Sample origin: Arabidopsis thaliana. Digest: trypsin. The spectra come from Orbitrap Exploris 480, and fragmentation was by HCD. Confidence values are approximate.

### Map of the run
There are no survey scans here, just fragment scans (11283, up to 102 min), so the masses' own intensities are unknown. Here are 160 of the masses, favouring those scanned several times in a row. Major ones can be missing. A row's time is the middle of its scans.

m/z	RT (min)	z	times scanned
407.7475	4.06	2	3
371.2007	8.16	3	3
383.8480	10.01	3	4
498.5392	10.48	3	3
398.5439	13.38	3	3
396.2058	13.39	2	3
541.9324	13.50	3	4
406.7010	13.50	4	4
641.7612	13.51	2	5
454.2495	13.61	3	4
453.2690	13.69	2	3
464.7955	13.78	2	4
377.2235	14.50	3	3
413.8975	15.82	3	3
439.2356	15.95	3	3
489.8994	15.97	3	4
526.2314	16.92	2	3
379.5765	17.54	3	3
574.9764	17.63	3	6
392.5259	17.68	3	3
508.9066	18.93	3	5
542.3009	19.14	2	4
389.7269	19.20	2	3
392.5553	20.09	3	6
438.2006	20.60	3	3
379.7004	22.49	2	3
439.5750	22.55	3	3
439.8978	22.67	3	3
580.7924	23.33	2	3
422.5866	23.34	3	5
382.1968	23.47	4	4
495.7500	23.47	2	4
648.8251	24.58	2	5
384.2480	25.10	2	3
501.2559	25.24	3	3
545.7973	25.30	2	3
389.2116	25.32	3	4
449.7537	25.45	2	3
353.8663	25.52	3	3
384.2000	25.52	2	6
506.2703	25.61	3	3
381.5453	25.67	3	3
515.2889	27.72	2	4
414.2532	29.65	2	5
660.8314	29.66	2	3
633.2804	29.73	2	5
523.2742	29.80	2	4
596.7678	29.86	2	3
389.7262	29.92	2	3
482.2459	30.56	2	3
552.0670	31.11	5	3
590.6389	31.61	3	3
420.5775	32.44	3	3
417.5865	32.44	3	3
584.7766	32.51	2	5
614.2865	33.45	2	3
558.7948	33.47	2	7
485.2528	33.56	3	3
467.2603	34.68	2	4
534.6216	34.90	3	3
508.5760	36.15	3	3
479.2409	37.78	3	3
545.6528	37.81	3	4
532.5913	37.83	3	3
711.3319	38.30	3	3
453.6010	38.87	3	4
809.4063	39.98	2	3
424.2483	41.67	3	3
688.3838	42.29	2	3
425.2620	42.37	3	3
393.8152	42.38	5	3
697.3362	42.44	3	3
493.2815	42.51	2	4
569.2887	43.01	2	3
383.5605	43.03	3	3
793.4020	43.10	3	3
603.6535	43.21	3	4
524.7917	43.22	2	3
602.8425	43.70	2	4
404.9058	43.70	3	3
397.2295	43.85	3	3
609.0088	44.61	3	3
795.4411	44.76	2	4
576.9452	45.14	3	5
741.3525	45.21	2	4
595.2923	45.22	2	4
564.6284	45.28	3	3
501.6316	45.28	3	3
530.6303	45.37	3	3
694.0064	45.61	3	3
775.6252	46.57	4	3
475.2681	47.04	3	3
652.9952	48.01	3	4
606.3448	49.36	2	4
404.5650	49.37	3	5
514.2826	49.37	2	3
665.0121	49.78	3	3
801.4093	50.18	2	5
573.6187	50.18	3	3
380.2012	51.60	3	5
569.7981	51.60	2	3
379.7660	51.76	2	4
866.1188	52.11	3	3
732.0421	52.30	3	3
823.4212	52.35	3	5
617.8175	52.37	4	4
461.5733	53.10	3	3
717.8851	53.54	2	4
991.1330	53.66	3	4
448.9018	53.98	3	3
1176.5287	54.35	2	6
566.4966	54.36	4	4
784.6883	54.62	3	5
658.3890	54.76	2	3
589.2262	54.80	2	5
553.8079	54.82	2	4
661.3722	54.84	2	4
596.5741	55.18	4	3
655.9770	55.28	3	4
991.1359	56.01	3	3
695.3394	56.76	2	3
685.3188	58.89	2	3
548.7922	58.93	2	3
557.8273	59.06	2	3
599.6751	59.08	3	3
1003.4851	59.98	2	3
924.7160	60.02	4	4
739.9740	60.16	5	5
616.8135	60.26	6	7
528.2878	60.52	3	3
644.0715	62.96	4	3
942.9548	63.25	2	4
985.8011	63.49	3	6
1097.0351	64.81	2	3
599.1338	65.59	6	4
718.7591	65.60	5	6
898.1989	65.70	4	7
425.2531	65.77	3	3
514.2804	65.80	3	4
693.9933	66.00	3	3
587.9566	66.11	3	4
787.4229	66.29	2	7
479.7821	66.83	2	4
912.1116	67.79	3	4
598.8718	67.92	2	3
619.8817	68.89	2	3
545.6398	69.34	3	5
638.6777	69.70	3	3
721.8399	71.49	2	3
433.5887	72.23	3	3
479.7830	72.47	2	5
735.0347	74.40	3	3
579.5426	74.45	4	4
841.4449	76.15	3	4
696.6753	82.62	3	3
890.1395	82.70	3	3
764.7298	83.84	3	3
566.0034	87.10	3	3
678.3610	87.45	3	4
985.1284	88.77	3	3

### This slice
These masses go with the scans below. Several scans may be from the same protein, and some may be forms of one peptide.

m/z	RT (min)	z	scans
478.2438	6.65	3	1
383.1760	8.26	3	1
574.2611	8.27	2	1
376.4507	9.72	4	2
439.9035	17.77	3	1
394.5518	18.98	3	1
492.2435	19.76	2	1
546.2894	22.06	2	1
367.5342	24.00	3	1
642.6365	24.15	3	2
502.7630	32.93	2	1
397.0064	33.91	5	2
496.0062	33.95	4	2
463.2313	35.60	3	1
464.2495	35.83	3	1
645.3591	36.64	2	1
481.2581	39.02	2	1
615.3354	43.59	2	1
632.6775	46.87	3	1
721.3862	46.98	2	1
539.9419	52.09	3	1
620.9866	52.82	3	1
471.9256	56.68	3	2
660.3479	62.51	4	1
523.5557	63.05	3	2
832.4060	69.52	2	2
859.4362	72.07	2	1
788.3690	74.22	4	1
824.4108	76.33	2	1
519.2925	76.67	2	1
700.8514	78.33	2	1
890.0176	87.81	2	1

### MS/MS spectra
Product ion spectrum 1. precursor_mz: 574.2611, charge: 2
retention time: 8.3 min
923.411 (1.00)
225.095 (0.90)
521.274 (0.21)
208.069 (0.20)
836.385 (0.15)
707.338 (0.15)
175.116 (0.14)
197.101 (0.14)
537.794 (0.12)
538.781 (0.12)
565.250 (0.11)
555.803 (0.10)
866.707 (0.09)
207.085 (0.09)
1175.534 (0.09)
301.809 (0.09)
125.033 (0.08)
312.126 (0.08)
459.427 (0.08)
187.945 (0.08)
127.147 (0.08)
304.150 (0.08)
Assignments: {"175.116": "y1", "521.274": "y4", "707.338": "y6", "836.385": "y7", "923.411": "y8", "225.095": "b2", "312.126": "b3", "207.085": "b2-H2O", "197.101": "a2", "565.250": "parent-H2O++"}
Peptide: SHSEADQFAR (confidence 0.99)
Source protein: Protein TIC110, chloroplastic (TIC110, Q8LPR9)

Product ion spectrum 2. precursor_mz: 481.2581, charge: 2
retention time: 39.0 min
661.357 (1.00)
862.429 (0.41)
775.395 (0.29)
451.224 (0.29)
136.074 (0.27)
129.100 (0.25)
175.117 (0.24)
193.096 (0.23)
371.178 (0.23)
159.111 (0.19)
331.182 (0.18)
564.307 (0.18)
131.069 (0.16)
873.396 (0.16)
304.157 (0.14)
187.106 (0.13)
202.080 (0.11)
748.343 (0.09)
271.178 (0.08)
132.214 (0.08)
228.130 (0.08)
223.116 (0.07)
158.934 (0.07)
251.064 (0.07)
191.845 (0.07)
Assignments: {"175.117": "y1", "304.157": "y2", "451.224": "y3", "564.307": "y4", "661.357": "y5", "331.182": "y5++", "775.395": "y6", "862.429": "y7", "187.106": "b2", "159.111": "a2", "202.080": "internal SN"}
Peptide: VSNPLFER (confidence 0.99)
Source protein: Large ribosomal subunit protein eL8z (RPL7AA, P49692)

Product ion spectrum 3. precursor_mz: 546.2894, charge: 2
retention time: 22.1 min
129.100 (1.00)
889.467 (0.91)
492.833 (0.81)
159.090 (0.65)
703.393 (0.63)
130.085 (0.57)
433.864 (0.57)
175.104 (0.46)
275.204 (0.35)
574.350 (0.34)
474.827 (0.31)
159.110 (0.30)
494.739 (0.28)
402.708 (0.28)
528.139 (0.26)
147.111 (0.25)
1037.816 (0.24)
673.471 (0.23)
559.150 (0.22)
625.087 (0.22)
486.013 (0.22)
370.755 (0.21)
Assignments: {"147.111": "y1", "275.204": "y2", "574.350": "y5", "703.393": "y6", "889.467": "y7", "129.100": "y1-H2O", "130.085": "y1-NH3", "175.104": "a2", "159.090": "immonium W"}
Peptide: TTWEEGLKK (confidence 0.99)
Source protein: Trifunctional UDP-glucose 4,6-dehydratase/UDP-4-keto-6-deoxy-D-glucose 3,5-epimerase/UDP-4-keto-L-rhamnose-reductase RHM1 (RHM1, Q9SYM5)

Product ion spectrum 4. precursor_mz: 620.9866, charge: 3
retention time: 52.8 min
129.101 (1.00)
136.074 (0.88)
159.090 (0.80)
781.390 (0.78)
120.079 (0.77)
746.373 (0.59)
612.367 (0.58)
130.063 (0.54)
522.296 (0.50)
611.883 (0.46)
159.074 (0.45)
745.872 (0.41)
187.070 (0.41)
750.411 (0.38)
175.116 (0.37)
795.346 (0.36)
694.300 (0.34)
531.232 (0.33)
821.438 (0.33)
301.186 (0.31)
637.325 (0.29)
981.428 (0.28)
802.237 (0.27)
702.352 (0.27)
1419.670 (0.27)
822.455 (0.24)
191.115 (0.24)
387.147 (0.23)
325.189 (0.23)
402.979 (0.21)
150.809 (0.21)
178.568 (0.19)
Assignments: {"175.116": "y1", "522.296": "y4", "637.325": "y5", "821.438": "y7", "702.352": "y13++", "745.872": "y14++", "781.390": "y15++", "187.070": "b2", "159.074": "a2", "136.074": "immonium Y", "746.373": "y14++ M+1"}
Peptide: DAIASGEGPNKALDYAIR (confidence 0.90)
Source protein: Protein KINESIN LIGHT CHAIN-RELATED 1 (KLCR1, O81629)

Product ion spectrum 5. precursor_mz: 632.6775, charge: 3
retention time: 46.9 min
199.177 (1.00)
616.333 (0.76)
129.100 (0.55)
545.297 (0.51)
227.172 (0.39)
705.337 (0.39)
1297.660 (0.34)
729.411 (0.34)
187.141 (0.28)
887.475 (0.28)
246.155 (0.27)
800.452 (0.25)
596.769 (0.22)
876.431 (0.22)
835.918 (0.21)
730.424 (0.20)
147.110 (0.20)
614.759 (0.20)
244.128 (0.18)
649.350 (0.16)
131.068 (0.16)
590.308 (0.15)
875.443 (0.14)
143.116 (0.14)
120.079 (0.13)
Assignments: {"246.155": "y2", "545.297": "y5", "616.333": "y6", "729.411": "y7", "800.452": "y8", "887.475": "y9", "1297.660": "y13", "227.172": "b2", "199.177": "a2", "244.128": "internal DK"}
Peptide: LLEDKPGQQSAIAGLEAR (confidence 0.90)
Source protein: Protein KINESIN LIGHT CHAIN-RELATED 1 (KLCR1, O81629)

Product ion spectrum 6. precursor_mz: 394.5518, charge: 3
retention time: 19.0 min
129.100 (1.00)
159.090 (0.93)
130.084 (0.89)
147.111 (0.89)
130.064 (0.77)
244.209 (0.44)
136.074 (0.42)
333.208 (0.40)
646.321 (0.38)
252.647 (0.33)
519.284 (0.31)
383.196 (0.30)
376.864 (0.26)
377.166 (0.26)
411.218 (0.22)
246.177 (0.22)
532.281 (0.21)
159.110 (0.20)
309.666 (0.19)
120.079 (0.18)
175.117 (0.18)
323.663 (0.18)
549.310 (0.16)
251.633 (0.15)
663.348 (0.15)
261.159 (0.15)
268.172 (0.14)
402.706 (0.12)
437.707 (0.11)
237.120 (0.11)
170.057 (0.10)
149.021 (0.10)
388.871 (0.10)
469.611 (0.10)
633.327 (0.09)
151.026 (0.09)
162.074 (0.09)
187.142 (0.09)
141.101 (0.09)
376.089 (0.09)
Assignments: {"147.111": "y1", "246.177": "y2", "333.208": "y3", "519.284": "y4", "633.327": "y5", "549.310": "b4", "663.348": "b5", "129.100": "y1-H2O", "130.084": "y1-NH3", "251.633": "y4-NH3++", "268.172": "b2-NH3", "532.281": "b4-NH3", "646.321": "b5-NH3", "323.663": "b5-NH3++", "388.871": "parent-NH3+++", "136.074": "immonium Y", "159.090": "immonium W"}
Peptide: KRTYNWSVK (confidence 0.99)
Source protein: Large ribosomal subunit protein eL37y (RPL37B, Q43292) (or a close relative)

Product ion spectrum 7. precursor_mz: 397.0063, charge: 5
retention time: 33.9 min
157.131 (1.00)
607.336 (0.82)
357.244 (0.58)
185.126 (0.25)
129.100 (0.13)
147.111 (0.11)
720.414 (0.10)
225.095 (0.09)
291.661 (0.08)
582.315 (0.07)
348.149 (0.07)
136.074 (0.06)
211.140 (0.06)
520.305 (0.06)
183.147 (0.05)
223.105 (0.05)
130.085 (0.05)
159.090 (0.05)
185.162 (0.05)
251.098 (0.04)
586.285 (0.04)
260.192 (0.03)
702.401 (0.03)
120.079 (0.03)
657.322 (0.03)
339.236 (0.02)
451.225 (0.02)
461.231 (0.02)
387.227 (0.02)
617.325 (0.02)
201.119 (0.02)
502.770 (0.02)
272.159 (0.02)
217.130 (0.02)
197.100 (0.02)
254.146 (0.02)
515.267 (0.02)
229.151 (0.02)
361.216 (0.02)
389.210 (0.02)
Assignments: {"147.111": "y1", "586.285": "y6", "657.322": "y7", "451.225": "y9++", "515.267": "y10++", "225.095": "b2", "129.100": "y1-H2O", "130.085": "y1-NH3", "201.119": "y2-NH3", "197.100": "a2", "120.079": "immonium F", "159.090": "immonium W"}
Peptide: SHLGNEWKKPFAGSSHAK (confidence 0.90)
Source protein: Small ribosomal subunit protein uS12y (RPS23B, P49201)
Probable co-eluting peptide: ALSYPLK (2+), giving b2 185.126, y2 260.192, b3 272.159, y3 357.244, y4 520.305, y5 607.336, y6 720.414

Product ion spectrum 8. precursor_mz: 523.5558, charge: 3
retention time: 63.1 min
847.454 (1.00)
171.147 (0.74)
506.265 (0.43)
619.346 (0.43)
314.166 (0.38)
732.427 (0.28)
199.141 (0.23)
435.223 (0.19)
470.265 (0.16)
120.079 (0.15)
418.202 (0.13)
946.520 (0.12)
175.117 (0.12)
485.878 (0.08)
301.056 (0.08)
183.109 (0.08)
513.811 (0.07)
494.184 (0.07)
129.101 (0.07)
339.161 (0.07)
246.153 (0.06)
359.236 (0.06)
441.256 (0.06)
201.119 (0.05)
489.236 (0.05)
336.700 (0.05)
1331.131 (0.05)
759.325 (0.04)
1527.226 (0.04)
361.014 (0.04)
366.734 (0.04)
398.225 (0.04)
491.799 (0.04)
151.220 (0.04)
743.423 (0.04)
Assignments: {"506.265": "y4", "199.141": "b2", "314.166": "b3", "129.101": "y1-H2O", "489.236": "y4-NH3", "171.147": "a2"}
Peptide: VVDGSSC(+57.02)NDEDMIK (confidence 0.45)
Source protein: Histone superfamily protein (At5g19490, F4K162), if the peptide is right

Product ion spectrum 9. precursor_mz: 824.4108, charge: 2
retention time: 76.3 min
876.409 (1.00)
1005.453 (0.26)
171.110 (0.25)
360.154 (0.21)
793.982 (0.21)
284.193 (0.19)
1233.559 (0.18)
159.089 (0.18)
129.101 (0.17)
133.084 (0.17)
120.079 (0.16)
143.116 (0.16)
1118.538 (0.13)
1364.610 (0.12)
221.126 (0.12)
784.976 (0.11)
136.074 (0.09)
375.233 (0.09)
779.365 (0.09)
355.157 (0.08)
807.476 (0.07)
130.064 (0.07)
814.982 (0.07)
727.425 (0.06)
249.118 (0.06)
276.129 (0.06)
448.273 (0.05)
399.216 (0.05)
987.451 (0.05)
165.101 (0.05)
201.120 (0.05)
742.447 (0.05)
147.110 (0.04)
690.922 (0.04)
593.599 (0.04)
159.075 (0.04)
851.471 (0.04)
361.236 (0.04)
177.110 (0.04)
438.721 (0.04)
Assignments: {"375.233": "y3", "779.365": "y7", "876.409": "y8", "438.721": "y8++", "1005.453": "y9", "1118.538": "y10", "1233.559": "y11", "1364.610": "y12", "171.110": "b2", "284.193": "b3", "987.451": "y9-H2O", "143.116": "a2", "159.075": "internal GT", "201.120": "internal SL", "360.154": "internal LMD"}
Peptide: AVLMDLEPGTMDSLR (confidence 0.50); else AVLMDLEPGTMDSIR (confidence 0.50)
These differ only by I and L, which have the same mass.
Source protein: Tubulin beta-3 chain (TUBB3, Q9ASR0) (or a close relative)

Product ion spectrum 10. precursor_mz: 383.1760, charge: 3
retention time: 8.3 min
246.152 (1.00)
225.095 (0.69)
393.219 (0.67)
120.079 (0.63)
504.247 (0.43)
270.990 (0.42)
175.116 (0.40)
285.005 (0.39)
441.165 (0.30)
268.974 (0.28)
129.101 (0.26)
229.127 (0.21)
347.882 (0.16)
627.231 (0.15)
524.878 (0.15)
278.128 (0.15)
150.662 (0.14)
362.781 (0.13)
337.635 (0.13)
Assignments: {"175.116": "y1", "246.152": "y2", "393.219": "y3", "225.095": "b2", "441.165": "b4", "627.231": "b6", "229.127": "y2-NH3", "504.247": "y4-NH3", "120.079": "immonium F"}
Peptide: SHSEADQFAR (confidence 0.99)
Source protein: Protein TIC110, chloroplastic (TIC110, Q8LPR9)

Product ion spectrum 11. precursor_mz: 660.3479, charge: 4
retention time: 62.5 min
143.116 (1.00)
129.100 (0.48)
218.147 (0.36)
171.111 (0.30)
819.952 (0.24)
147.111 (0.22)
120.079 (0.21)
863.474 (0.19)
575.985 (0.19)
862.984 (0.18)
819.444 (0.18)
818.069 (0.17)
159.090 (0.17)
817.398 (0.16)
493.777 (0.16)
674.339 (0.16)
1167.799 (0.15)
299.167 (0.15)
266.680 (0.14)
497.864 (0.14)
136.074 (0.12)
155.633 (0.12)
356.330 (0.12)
Assignments: {"147.111": "y1", "218.147": "y2", "674.339": "y6", "493.777": "y9++", "862.984": "y16++", "171.111": "b2", "299.167": "b3", "129.100": "y1-H2O", "143.116": "a2"}
Peptide: AVQEEDELSPEKLAIVNVGRQDAK (confidence 0.90)
Source protein: 26S proteasome non-ATPase regulatory subunit 14 homolog (RPN11, Q9LT08)

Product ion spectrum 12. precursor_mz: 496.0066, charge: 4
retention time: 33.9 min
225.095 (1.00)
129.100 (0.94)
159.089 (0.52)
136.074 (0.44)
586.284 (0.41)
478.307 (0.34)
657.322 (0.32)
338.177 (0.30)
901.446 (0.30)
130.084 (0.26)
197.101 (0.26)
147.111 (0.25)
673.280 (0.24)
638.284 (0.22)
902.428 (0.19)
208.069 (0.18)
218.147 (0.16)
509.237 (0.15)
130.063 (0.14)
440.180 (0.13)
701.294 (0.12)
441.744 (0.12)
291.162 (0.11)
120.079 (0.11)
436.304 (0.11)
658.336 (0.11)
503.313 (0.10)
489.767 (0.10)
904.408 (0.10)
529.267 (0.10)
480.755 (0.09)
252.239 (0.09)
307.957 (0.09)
Same neutral mass as scan 7, at another charge and at about the same time. The peaks in common include that scan's b2, y1, y6 and y7.
Assignments: {"147.111": "y1", "218.147": "y2", "529.267": "y5", "586.284": "y6", "657.322": "y7", "901.446": "y9", "225.095": "b2", "338.177": "b3", "509.237": "b5", "638.284": "b6", "129.100": "y1-H2O", "130.084": "y1-NH3", "197.101": "a2", "120.079": "immonium F", "159.089": "immonium W"}
Peptide: SHLGNEWKKPFAGSSHAK (confidence 0.99)
Source protein: Small ribosomal subunit protein uS12y (RPS23B, P49201)

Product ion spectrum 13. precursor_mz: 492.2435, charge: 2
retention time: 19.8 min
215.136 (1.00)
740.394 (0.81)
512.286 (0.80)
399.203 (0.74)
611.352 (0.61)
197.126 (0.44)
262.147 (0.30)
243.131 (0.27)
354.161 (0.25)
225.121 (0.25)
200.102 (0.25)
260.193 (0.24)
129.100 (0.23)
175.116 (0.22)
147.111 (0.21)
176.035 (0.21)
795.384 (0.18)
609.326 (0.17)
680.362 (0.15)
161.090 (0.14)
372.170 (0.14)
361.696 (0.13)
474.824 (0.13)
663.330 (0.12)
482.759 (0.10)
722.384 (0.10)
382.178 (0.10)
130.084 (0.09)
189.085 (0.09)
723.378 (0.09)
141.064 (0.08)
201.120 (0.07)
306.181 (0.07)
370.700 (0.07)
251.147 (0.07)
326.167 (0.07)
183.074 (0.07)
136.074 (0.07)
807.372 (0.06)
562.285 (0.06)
Assignments: {"175.116": "y1", "609.326": "y5", "680.362": "y6", "795.384": "y7", "189.085": "b2", "663.330": "y6-NH3", "161.090": "a2", "136.074": "immonium Y"}
Peptide: TSDAGYLTR (confidence 0.90)
Source protein: DNA-directed RNA polymerase subunit beta'' (rpoC2, P56764)
Probable co-eluting peptide: ELEVIHSR (2+), giving b2 243.131, y2 262.147, b3 372.170, y3 399.203, y4 512.286, y5 611.352, y6 740.394

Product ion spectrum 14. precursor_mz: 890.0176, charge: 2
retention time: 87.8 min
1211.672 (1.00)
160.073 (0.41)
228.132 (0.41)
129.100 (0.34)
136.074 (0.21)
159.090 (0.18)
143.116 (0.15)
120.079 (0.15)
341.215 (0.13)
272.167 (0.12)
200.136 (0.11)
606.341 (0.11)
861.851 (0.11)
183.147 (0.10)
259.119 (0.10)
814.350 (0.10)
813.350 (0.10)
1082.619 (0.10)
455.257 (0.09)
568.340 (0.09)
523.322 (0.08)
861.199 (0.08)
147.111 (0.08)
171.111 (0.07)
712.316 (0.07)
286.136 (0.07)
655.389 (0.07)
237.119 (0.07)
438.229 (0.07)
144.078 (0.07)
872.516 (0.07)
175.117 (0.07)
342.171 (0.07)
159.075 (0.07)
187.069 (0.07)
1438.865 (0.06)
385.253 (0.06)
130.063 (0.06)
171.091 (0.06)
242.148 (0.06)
Assignments: {"175.117": "y1", "272.167": "y2", "385.253": "y3", "1211.672": "y10", "606.341": "y10++", "228.132": "b2", "341.215": "b3", "455.257": "b4", "568.340": "b5", "438.229": "b4-NH3", "200.136": "a2", "342.171": "internal NLN", "120.079": "immonium F"}
Peptide: LNLNIPQNNIFLLPR (confidence 0.99)
Source protein: DNA-directed RNA polymerase subunit beta (rpoB, P50546)

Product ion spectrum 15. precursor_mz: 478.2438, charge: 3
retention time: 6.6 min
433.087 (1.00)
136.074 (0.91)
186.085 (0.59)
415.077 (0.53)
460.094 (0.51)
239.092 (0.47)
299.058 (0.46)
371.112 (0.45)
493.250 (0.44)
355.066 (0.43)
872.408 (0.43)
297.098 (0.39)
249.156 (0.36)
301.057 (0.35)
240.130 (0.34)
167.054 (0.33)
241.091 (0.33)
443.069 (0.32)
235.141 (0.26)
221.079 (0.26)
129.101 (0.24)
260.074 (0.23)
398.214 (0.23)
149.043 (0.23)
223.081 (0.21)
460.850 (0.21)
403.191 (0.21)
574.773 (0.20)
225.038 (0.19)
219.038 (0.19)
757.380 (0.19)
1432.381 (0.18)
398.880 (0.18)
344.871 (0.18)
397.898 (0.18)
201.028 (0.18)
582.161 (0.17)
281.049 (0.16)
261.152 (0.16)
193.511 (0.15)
Assignments: {"261.152": "y2", "398.214": "y3", "757.380": "y7", "872.408": "y8", "493.250": "y9++", "186.085": "b2", "129.101": "y1-H2O", "136.074": "immonium Y"}
Peptide: ANVYLDSSGKHNK (confidence 0.90)
Source protein: ACT domain-containing protein ACR11 (ACR11, Q9FZ47)

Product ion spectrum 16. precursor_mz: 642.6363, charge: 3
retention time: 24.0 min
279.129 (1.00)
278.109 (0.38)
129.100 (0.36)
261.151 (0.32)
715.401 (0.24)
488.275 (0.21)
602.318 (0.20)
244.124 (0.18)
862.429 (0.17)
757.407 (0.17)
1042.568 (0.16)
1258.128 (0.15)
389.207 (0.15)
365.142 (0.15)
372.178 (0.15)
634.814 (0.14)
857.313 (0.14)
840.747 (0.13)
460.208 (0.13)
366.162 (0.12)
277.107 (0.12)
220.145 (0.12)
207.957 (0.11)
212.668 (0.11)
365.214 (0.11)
Assignments: {"261.151": "y2", "389.207": "y3", "488.275": "y4", "602.318": "y5", "715.401": "y6", "862.429": "y7", "129.100": "y1-H2O", "244.124": "y2-NH3", "372.178": "y3-NH3"}
Peptide: M(+15.99)STKEVDEQM(+15.99)INVQNK (confidence 0.45); else M(+15.99)STKEVDEQM(+15.99)LNVQNK (confidence 0.45)
These differ only by I and L, which have the same mass.
Source protein: Tubulin beta-3 chain (TUBB3, Q9ASR0) (or a close relative)

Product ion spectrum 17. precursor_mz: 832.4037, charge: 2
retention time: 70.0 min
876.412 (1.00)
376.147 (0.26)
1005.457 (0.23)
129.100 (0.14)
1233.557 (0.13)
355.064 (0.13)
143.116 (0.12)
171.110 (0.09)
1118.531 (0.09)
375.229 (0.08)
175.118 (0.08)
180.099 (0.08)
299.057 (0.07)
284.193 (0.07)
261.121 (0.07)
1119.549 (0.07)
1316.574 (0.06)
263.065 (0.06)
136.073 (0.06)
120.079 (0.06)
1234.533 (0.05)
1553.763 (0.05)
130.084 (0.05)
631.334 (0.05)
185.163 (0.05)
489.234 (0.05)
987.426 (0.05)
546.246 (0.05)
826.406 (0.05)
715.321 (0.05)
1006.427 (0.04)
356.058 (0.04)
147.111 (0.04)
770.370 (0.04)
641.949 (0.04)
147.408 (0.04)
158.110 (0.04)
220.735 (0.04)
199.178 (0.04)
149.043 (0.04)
Assignments: {"175.118": "y1", "375.229": "y3", "876.412": "y8", "1005.457": "y9", "1118.531": "y10", "1233.557": "y11", "171.110": "b2", "284.193": "b3", "546.246": "b5", "770.370": "b7-H2O", "143.116": "a2", "261.121": "internal LM(+15.99)", "263.065": "internal M(+15.99)D", "376.147": "internal LM(+15.99)D", "489.234": "internal LM(+15.99)DL"}
Peptide: AVLM(+15.99)DLEPGTMDSLR (confidence 0.50); else AVLM(+15.99)DLEPGTMDSIR (confidence 0.50)
These differ only by I and L, which have the same mass.
Source protein: Tubulin beta-3 chain (TUBB3, Q9ASR0) (or a close relative)

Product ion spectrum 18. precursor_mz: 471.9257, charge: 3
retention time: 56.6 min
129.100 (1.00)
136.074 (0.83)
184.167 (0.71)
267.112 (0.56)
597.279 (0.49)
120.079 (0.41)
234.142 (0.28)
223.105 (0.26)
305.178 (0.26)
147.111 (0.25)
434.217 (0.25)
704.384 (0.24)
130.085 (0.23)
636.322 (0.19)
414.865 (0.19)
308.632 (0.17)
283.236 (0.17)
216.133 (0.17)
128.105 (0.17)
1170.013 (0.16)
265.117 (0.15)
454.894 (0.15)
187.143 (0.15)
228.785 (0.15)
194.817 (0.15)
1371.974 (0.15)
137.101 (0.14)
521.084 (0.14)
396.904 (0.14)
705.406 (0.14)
Assignments: {"147.111": "y1", "234.142": "y2", "305.178": "y3", "434.217": "y4", "597.279": "y5", "704.384": "b6", "129.100": "y1-H2O", "130.085": "y1-NH3", "216.133": "y2-H2O", "120.079": "immonium F", "136.074": "immonium Y"}
Peptide: KLVFSELYEASK (confidence 0.99)
Source protein: DNA-directed RNA polymerase subunit beta (rpoB, P50546)

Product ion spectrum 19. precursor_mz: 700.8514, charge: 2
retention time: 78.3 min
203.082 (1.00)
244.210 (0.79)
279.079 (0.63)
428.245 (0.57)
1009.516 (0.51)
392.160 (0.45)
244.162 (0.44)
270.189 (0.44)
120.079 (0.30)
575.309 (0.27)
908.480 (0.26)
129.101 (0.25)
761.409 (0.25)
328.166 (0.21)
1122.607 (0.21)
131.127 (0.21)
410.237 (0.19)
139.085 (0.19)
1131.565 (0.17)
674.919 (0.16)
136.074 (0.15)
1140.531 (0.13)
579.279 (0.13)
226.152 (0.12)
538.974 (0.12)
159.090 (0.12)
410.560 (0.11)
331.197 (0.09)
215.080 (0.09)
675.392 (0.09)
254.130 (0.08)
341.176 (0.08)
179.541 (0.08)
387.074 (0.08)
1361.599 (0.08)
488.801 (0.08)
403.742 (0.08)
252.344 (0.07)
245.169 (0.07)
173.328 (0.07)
Assignments: {"244.162": "y2", "331.197": "y3", "428.245": "y4", "575.309": "y5", "761.409": "y7", "908.480": "y8", "1009.516": "y9", "1122.607": "y10", "279.079": "b2", "392.160": "b3", "129.101": "y1-H2O", "226.152": "y2-H2O", "410.237": "y4-H2O", "215.080": "b2-CH4SO", "328.166": "b3-CH4SO", "120.079": "immonium F"}
Peptide: M(+15.99)MLTFSVFPSPK (confidence 0.75); else MM(+15.99)LTFSVFPSPK (confidence 0.20)
Too few site-determining ions to place the modification firmly.
Source protein: Tubulin beta-3 chain (TUBB3, Q9ASR0) (or a close relative)

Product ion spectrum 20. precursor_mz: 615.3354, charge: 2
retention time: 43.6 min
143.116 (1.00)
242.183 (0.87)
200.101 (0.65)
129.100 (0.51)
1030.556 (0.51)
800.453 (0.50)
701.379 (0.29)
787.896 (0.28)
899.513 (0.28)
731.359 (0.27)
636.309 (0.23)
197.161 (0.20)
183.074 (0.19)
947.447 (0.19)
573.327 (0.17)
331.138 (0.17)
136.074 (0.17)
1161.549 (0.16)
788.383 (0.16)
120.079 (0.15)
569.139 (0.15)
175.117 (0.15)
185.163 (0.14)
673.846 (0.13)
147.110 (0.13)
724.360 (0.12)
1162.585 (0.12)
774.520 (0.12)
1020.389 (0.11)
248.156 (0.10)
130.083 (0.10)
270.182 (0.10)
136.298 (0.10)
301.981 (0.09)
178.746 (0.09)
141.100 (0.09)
Assignments: {"175.117": "y1", "573.327": "y5", "701.379": "y6", "800.453": "y7", "899.513": "y8", "1030.556": "y9", "200.101": "b2", "331.138": "b3", "183.074": "b2-NH3"}
Peptide: AQMVVQVEAVR (confidence 0.99)
Source protein: Nucleoid-associated protein At2g24020, chloroplastic (STIC2, O82230) (or a close relative)

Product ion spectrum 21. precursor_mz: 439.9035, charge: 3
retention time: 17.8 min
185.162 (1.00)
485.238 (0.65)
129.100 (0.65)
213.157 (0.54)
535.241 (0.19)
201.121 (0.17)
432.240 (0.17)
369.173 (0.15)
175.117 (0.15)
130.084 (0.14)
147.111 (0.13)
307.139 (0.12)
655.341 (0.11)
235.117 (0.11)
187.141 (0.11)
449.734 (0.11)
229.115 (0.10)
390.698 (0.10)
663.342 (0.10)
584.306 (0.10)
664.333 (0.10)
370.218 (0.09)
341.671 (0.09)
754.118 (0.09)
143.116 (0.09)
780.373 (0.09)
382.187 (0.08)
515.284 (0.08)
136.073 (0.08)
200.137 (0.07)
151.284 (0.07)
Assignments: {"147.111": "y1", "307.139": "y2", "535.241": "y4", "663.342": "y5", "370.218": "b3", "485.238": "b4", "584.306": "b5", "655.341": "b6", "449.734": "b8++", "129.100": "y1-H2O", "130.084": "y1-NH3"}
Peptide: RVNDVAKDIC(+57.02)K (confidence 0.99)
Source protein: Trifunctional UDP-glucose 4,6-dehydratase/UDP-4-keto-6-deoxy-D-glucose 3,5-epimerase/UDP-4-keto-L-rhamnose-reductase RHM1 (RHM1, Q9SYM5)

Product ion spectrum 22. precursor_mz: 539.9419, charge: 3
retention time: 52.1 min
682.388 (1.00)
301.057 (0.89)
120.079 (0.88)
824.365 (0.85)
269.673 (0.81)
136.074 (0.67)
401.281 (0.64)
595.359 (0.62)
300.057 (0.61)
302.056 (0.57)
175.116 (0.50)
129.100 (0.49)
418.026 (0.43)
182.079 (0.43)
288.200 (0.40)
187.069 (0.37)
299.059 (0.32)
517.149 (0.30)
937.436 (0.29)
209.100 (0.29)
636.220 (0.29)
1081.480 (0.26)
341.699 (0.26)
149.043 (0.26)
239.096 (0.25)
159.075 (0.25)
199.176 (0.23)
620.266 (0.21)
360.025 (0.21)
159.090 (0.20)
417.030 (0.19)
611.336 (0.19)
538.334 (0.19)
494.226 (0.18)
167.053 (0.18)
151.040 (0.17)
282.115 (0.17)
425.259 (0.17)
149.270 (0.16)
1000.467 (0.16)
Assignments: {"175.116": "y1", "288.200": "y2", "425.259": "y3", "611.336": "y4", "682.388": "y5", "341.699": "y5++", "209.100": "b2", "494.226": "b5", "159.090": "immonium W"}
Peptide: AHEGVVEDVAWHLR (confidence 0.99)
Source protein: Histone-binding protein MSI1 (MSI1, O22467)

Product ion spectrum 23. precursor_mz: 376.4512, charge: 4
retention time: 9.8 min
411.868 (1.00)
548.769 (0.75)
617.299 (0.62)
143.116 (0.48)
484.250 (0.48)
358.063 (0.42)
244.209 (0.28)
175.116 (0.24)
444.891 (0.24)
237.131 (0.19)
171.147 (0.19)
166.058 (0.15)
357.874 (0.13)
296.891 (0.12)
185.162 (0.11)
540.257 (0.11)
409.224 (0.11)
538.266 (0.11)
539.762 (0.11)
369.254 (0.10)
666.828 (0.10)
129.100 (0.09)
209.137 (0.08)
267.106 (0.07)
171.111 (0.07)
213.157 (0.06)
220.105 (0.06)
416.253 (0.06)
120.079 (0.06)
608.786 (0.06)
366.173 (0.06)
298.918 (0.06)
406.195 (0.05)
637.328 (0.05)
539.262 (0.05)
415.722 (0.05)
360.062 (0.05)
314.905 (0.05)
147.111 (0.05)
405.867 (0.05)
Assignments: {"175.116": "y1", "416.253": "y3", "415.722": "y6++", "484.250": "y7++", "548.769": "y8++", "617.299": "y9++", "411.868": "y9+++", "666.828": "y10++", "444.891": "y10+++", "171.111": "b2", "539.762": "y8-H2O++", "540.257": "y8-NH3++", "608.786": "y9-NH3++", "143.116": "a2", "209.137": "internal VH-CO", "237.131": "internal VH", "267.106": "internal HE", "366.173": "internal VHE"}
Peptide: AVVHEHREELQR (confidence 0.99)
Source protein: CBS domain-containing protein CBSX3, mitochondrial (CBSX3, Q9LEV3)

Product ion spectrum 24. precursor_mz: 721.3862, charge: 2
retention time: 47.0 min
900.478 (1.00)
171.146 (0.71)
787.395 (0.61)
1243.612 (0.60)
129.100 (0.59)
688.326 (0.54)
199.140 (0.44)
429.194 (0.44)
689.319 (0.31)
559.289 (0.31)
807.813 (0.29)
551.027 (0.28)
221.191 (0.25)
Assignments: {"559.289": "y5", "688.326": "y6", "787.395": "y7", "900.478": "y8", "1243.612": "y11", "199.140": "b2", "429.194": "b4", "171.146": "a2"}
Peptide: VVDDILVEQGAQR (confidence 0.99)
Source protein: NADPH--cytochrome P450 reductase 2 (ATR2, Q9SUM3)

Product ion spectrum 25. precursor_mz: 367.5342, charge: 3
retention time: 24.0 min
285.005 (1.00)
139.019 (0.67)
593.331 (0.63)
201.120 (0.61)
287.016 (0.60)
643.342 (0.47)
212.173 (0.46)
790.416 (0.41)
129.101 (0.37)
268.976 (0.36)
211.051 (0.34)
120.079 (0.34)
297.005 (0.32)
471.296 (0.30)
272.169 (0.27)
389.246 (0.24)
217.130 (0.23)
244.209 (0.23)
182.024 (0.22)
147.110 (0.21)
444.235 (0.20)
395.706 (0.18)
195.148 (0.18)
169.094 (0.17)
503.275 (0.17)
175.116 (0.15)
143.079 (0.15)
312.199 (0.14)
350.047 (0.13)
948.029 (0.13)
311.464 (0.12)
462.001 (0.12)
Assignments: {"175.116": "y1", "272.169": "y2", "471.296": "y4", "643.342": "y6", "790.416": "y7", "395.706": "y7++", "444.235": "y8++", "120.079": "immonium F"}
Peptide: VNPFGDAKPR (confidence 0.99)
Source protein: Eukaryotic translation initiation factor 4B2 (EIF4B2, Q9SAD7) (or a close relative)

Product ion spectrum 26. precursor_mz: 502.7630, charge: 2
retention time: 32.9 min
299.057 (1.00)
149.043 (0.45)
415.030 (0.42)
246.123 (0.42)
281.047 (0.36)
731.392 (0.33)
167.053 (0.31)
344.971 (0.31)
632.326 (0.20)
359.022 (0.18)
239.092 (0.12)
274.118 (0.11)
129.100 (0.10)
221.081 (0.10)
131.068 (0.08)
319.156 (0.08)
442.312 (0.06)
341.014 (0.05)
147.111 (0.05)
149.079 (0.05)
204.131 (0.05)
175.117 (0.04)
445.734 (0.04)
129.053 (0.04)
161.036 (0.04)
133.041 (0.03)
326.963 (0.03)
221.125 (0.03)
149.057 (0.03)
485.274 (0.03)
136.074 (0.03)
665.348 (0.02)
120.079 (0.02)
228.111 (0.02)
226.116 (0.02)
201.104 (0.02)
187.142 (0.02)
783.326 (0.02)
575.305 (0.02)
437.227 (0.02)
Assignments: {"175.117": "y1", "575.305": "y5", "632.326": "y6", "731.392": "y7", "274.118": "b2", "133.041": "a1", "246.123": "a2"}
Peptide: C(+57.02)IVGTGLER (confidence 0.99)
Source protein: DNA-directed RNA polymerase subunit beta (rpoB, P50546)

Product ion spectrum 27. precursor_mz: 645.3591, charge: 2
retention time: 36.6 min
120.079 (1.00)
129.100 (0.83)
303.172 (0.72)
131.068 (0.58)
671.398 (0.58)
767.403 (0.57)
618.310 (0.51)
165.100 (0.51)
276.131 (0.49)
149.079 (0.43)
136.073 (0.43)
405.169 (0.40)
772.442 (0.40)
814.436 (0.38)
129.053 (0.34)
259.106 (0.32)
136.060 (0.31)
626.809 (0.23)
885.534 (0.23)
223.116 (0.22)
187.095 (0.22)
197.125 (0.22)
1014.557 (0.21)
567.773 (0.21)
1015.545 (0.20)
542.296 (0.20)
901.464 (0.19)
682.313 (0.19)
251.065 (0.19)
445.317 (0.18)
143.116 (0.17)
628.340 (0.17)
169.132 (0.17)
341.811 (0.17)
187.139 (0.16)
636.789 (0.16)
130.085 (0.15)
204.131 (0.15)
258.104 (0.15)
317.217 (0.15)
Assignments: {"204.131": "y2", "317.217": "y3", "445.317": "y4", "671.398": "y6", "772.442": "y7", "885.534": "y8", "1014.557": "y9", "276.131": "b2", "405.169": "b3", "129.100": "y1-H2O", "130.085": "y1-NH3", "259.106": "b2-NH3", "120.079": "immonium F"}
Peptide: FQELTPEKLGK (confidence 0.99)
Source protein: T-complex protein 1 subunit epsilon (CCT5, O04450)

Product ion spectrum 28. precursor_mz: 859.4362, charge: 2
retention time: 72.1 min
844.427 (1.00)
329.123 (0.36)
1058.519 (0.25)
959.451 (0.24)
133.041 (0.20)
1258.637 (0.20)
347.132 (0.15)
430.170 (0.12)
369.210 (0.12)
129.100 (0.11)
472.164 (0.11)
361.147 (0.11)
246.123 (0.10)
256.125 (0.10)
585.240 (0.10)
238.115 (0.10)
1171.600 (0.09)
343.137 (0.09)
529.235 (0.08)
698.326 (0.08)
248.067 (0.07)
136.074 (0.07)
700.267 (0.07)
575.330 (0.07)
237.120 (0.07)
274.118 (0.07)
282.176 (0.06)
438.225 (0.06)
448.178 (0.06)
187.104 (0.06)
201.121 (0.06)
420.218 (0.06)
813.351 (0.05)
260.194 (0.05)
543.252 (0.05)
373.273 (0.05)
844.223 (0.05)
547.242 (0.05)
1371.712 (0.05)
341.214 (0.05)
Assignments: {"260.194": "y2", "373.273": "y3", "575.330": "y5", "844.427": "y8", "959.451": "y9", "1058.519": "y10", "1171.600": "y11", "1258.637": "y12", "1371.712": "y13", "187.104": "b2", "347.132": "b3", "547.242": "b5", "129.100": "y1-H2O", "329.123": "b3-H2O", "529.235": "b5-H2O", "201.121": "internal LS", "246.123": "internal C(+57.02)L-CO", "248.067": "internal SC(+57.02)", "274.118": "internal C(+57.02)L", "343.137": "internal SC(+57.02)L-H2O", "361.147": "internal SC(+57.02)L", "448.178": "internal SC(+57.02)LS", "585.240": "internal PGDSDI", "133.041": "immonium C(cam)"}
Peptide: VSC(+57.02)LSIVDPGDSDIIK (confidence 0.99)
Source protein: Large ribosomal subunit protein eL30y (RPL30B, Q8VZ19) (or a close relative)

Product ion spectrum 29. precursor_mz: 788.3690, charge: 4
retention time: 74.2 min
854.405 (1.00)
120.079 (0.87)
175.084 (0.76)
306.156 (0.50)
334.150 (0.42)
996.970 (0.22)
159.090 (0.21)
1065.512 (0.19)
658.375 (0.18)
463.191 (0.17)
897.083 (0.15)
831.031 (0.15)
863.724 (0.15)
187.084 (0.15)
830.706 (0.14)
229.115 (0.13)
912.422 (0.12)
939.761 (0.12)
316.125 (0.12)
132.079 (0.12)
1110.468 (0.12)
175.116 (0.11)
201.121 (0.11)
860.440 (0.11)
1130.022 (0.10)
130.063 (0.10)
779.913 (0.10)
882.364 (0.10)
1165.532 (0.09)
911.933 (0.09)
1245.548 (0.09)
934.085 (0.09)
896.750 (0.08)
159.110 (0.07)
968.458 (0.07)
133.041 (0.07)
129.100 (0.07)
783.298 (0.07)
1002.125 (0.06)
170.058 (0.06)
Assignments: {"175.116": "y1", "658.375": "y5", "860.440": "y7", "854.405": "y15++", "968.458": "y17++", "996.970": "y18++", "1065.512": "y19++", "1130.022": "y20++", "1165.532": "y21++", "1245.548": "y22++", "830.706": "y22+++", "863.724": "y23+++", "896.750": "y24+++", "939.761": "y25+++", "334.150": "b2", "463.191": "b3", "306.156": "a2", "201.121": "internal EV-CO", "229.115": "internal EV", "316.125": "internal WE", "120.079": "immonium F", "133.041": "immonium C(cam)", "159.090": "immonium W", "897.083": "y24+++ M+1"}
Peptide: FWEVVC(+57.02)AEHGIDPTGRYTGDSDLQLER (confidence 0.99)
Source protein: Tubulin beta-3 chain (TUBB3, Q9ASR0)

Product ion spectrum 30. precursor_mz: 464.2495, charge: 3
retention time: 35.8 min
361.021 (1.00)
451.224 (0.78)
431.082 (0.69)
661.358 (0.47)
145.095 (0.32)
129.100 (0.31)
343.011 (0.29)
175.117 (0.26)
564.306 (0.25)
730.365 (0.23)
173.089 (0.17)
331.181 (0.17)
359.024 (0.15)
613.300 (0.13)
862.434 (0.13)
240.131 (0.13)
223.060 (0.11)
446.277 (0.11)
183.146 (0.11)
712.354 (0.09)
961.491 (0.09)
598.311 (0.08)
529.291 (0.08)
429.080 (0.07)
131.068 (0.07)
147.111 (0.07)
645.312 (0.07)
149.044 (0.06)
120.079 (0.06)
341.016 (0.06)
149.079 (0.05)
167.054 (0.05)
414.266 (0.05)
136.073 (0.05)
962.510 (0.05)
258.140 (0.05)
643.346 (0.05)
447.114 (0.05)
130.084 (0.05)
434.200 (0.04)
Against scan 2, the neutral mass is about 429.23 Da heavier. The peaks in common include that scan's y1, y3, y4, y5, y5++ and y7.
Assignments: {"175.117": "y1", "451.224": "y3", "564.306": "y4", "661.358": "y5", "331.181": "y5++", "862.434": "y7", "961.491": "y8", "173.089": "b2", "529.291": "b5", "730.365": "b7", "434.200": "y3-NH3", "643.346": "y5-H2O", "598.311": "b6-H2O", "712.354": "b7-H2O", "145.095": "a2", "240.131": "internal EK-H2O", "258.140": "internal EK", "120.079": "immonium F"}
Peptide: TAEKVSNPLFER (confidence 0.99)
Source protein: Large ribosomal subunit protein eL8z (RPL7AA, P49692)

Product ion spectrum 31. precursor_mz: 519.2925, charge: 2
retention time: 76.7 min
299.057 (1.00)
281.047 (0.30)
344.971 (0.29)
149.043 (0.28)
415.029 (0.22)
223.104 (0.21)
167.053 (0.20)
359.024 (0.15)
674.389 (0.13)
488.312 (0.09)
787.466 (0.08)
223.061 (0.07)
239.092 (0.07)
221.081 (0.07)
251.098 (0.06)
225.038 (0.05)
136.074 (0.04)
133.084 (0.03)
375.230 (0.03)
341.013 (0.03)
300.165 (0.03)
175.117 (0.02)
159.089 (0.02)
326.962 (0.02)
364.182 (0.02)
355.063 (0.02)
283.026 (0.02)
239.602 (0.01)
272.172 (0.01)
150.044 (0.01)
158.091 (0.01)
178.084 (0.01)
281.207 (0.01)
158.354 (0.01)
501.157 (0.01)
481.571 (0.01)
Assignments: {"175.117": "y1", "375.230": "y3", "488.312": "y4", "674.389": "y5", "787.466": "y6", "251.098": "b2", "364.182": "b3", "158.091": "y1-NH3", "223.104": "a2", "136.074": "immonium Y", "159.089": "immonium W"}
Peptide: SYLWILSR (confidence 0.99)
Source protein: Temperature-induced lipocalin-1 (TIL, Q9FGT8)

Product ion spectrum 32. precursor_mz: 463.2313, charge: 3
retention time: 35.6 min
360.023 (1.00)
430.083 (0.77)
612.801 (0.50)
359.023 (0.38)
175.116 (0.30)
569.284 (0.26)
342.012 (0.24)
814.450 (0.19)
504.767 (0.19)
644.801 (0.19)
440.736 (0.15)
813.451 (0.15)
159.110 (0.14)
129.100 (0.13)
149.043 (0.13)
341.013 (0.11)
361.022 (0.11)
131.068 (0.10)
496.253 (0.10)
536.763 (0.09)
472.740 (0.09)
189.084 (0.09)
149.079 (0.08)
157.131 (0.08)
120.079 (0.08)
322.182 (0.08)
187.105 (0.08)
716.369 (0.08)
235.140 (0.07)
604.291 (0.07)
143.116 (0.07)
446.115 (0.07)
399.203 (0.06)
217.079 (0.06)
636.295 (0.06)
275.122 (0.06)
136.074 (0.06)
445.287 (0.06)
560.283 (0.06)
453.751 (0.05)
Assignments: {"175.116": "y1", "399.203": "y6++", "472.740": "y7++", "536.763": "y8++", "644.801": "y10++", "187.105": "b2", "440.736": "y7-CH4SO++", "504.767": "y8-CH4SO++", "612.801": "y10-CH4SO++", "636.295": "y10-NH3++", "159.110": "a2", "120.079": "immonium F"}
Peptide: VSEQFTAM(+15.99)FRR (confidence 0.99)
Source protein: Tubulin beta-3 chain (TUBB3, Q9ASR0) (or a close relative)

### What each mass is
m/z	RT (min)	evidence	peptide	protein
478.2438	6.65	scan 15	ANVYLDSSGKHNK	ACR11
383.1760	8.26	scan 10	SHSEADQFAR	TIC110
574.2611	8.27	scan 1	SHSEADQFAR	TIC110
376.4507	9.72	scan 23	AVVHEHREELQR	CBSX3
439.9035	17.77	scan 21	RVNDVAKDIC(+57.02)K	RHM1
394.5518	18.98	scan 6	KRTYNWSVK	RPL37B (or a close relative)
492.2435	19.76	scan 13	TSDAGYLTR	rpoC2
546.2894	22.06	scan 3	TTWEEGLKK	RHM1
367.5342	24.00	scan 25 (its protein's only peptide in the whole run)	VNPFGDAKPR	EIF4B2 (or a close relative) (rests on one peptide)
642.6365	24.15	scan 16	M(+15.99)STKEVDEQM(+15.99)INVQNK (I or L uncertain)	TUBB3 (or a close relative)
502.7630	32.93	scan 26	C(+57.02)IVGTGLER	rpoB
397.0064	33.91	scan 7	SHLGNEWKKPFAGSSHAK	RPS23B
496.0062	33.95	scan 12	SHLGNEWKKPFAGSSHAK	RPS23B
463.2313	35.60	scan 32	VSEQFTAM(+15.99)FRR	TUBB3 (or a close relative)
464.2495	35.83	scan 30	TAEKVSNPLFER	RPL7AA
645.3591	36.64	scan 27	FQELTPEKLGK	CCT5
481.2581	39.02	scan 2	VSNPLFER	RPL7AA
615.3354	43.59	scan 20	AQMVVQVEAVR	STIC2 (or a close relative)
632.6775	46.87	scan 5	LLEDKPGQQSAIAGLEAR	KLCR1
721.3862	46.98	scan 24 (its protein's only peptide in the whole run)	VVDDILVEQGAQR	ATR2 (rests on one peptide)
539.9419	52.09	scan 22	AHEGVVEDVAWHLR	MSI1
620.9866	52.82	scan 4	DAIASGEGPNKALDYAIR	KLCR1
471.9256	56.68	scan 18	KLVFSELYEASK	rpoB
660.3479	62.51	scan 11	AVQEEDELSPEKLAIVNVGRQDAK	RPN11
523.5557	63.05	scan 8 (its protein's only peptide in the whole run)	VVDGSSC(+57.02)NDEDMIK (only a guess)	Histone superfamily protein (F4K162), if the peptide is right (rests on one peptide)
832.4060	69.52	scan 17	AVLM(+15.99)DLEPGTMDSLR (I or L uncertain)	TUBB3 (or a close relative)
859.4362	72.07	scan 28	VSC(+57.02)LSIVDPGDSDIIK	RPL30B (or a close relative)
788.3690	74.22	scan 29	FWEVVC(+57.02)AEHGIDPTGRYTGDSDLQLER	TUBB3
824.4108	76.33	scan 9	AVLMDLEPGTMDSLR (I or L uncertain)	TUBB3 (or a close relative)
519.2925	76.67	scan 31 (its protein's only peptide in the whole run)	SYLWILSR	TIL (rests on one peptide)
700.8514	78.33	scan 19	M(+15.99)MLTFSVFPSPK (site uncertain)	TUBB3 (or a close relative)
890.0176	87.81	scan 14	LNLNIPQNNIFLLPR	rpoB

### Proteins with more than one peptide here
- Scans 2 and 30: 2 peptides of Large ribosomal subunit protein eL8z (RPL7AA, P49692). These scans cover residues 15-26 of its 257 residues.
- Scans 3 and 21: 2 peptides of Trifunctional UDP-glucose 4,6-dehydratase/UDP-4-keto-6-deoxy-D-glucose 3,5-epimerase/UDP-4-keto-L-rhamnose-reductase RHM1 (RHM1, Q9SYM5). These scans cover residues 257-267 and 306-314 of its 669 residues.
- Scans 4 and 5: 2 peptides of Protein KINESIN LIGHT CHAIN-RELATED 1 (KLCR1, O81629). These scans cover residues 94-111 and 421-438 of its 609 residues.
- Scans 9, 16, 17, 19, 29 and 32: 5 peptides of Tubulin beta-3 chain (TUBB3, Q9ASR0). These scans cover residues 20-46, 63-77, 163-174, 321-336 and 381-391 of its 450 residues. 4 of the peptides could also come from a close relative.
- Scans 14, 18 and 26: 3 peptides of DNA-directed RNA polymerase subunit beta (rpoB, P50546). These scans cover residues 270-284, 563-571 and 900-911 of its 1072 residues.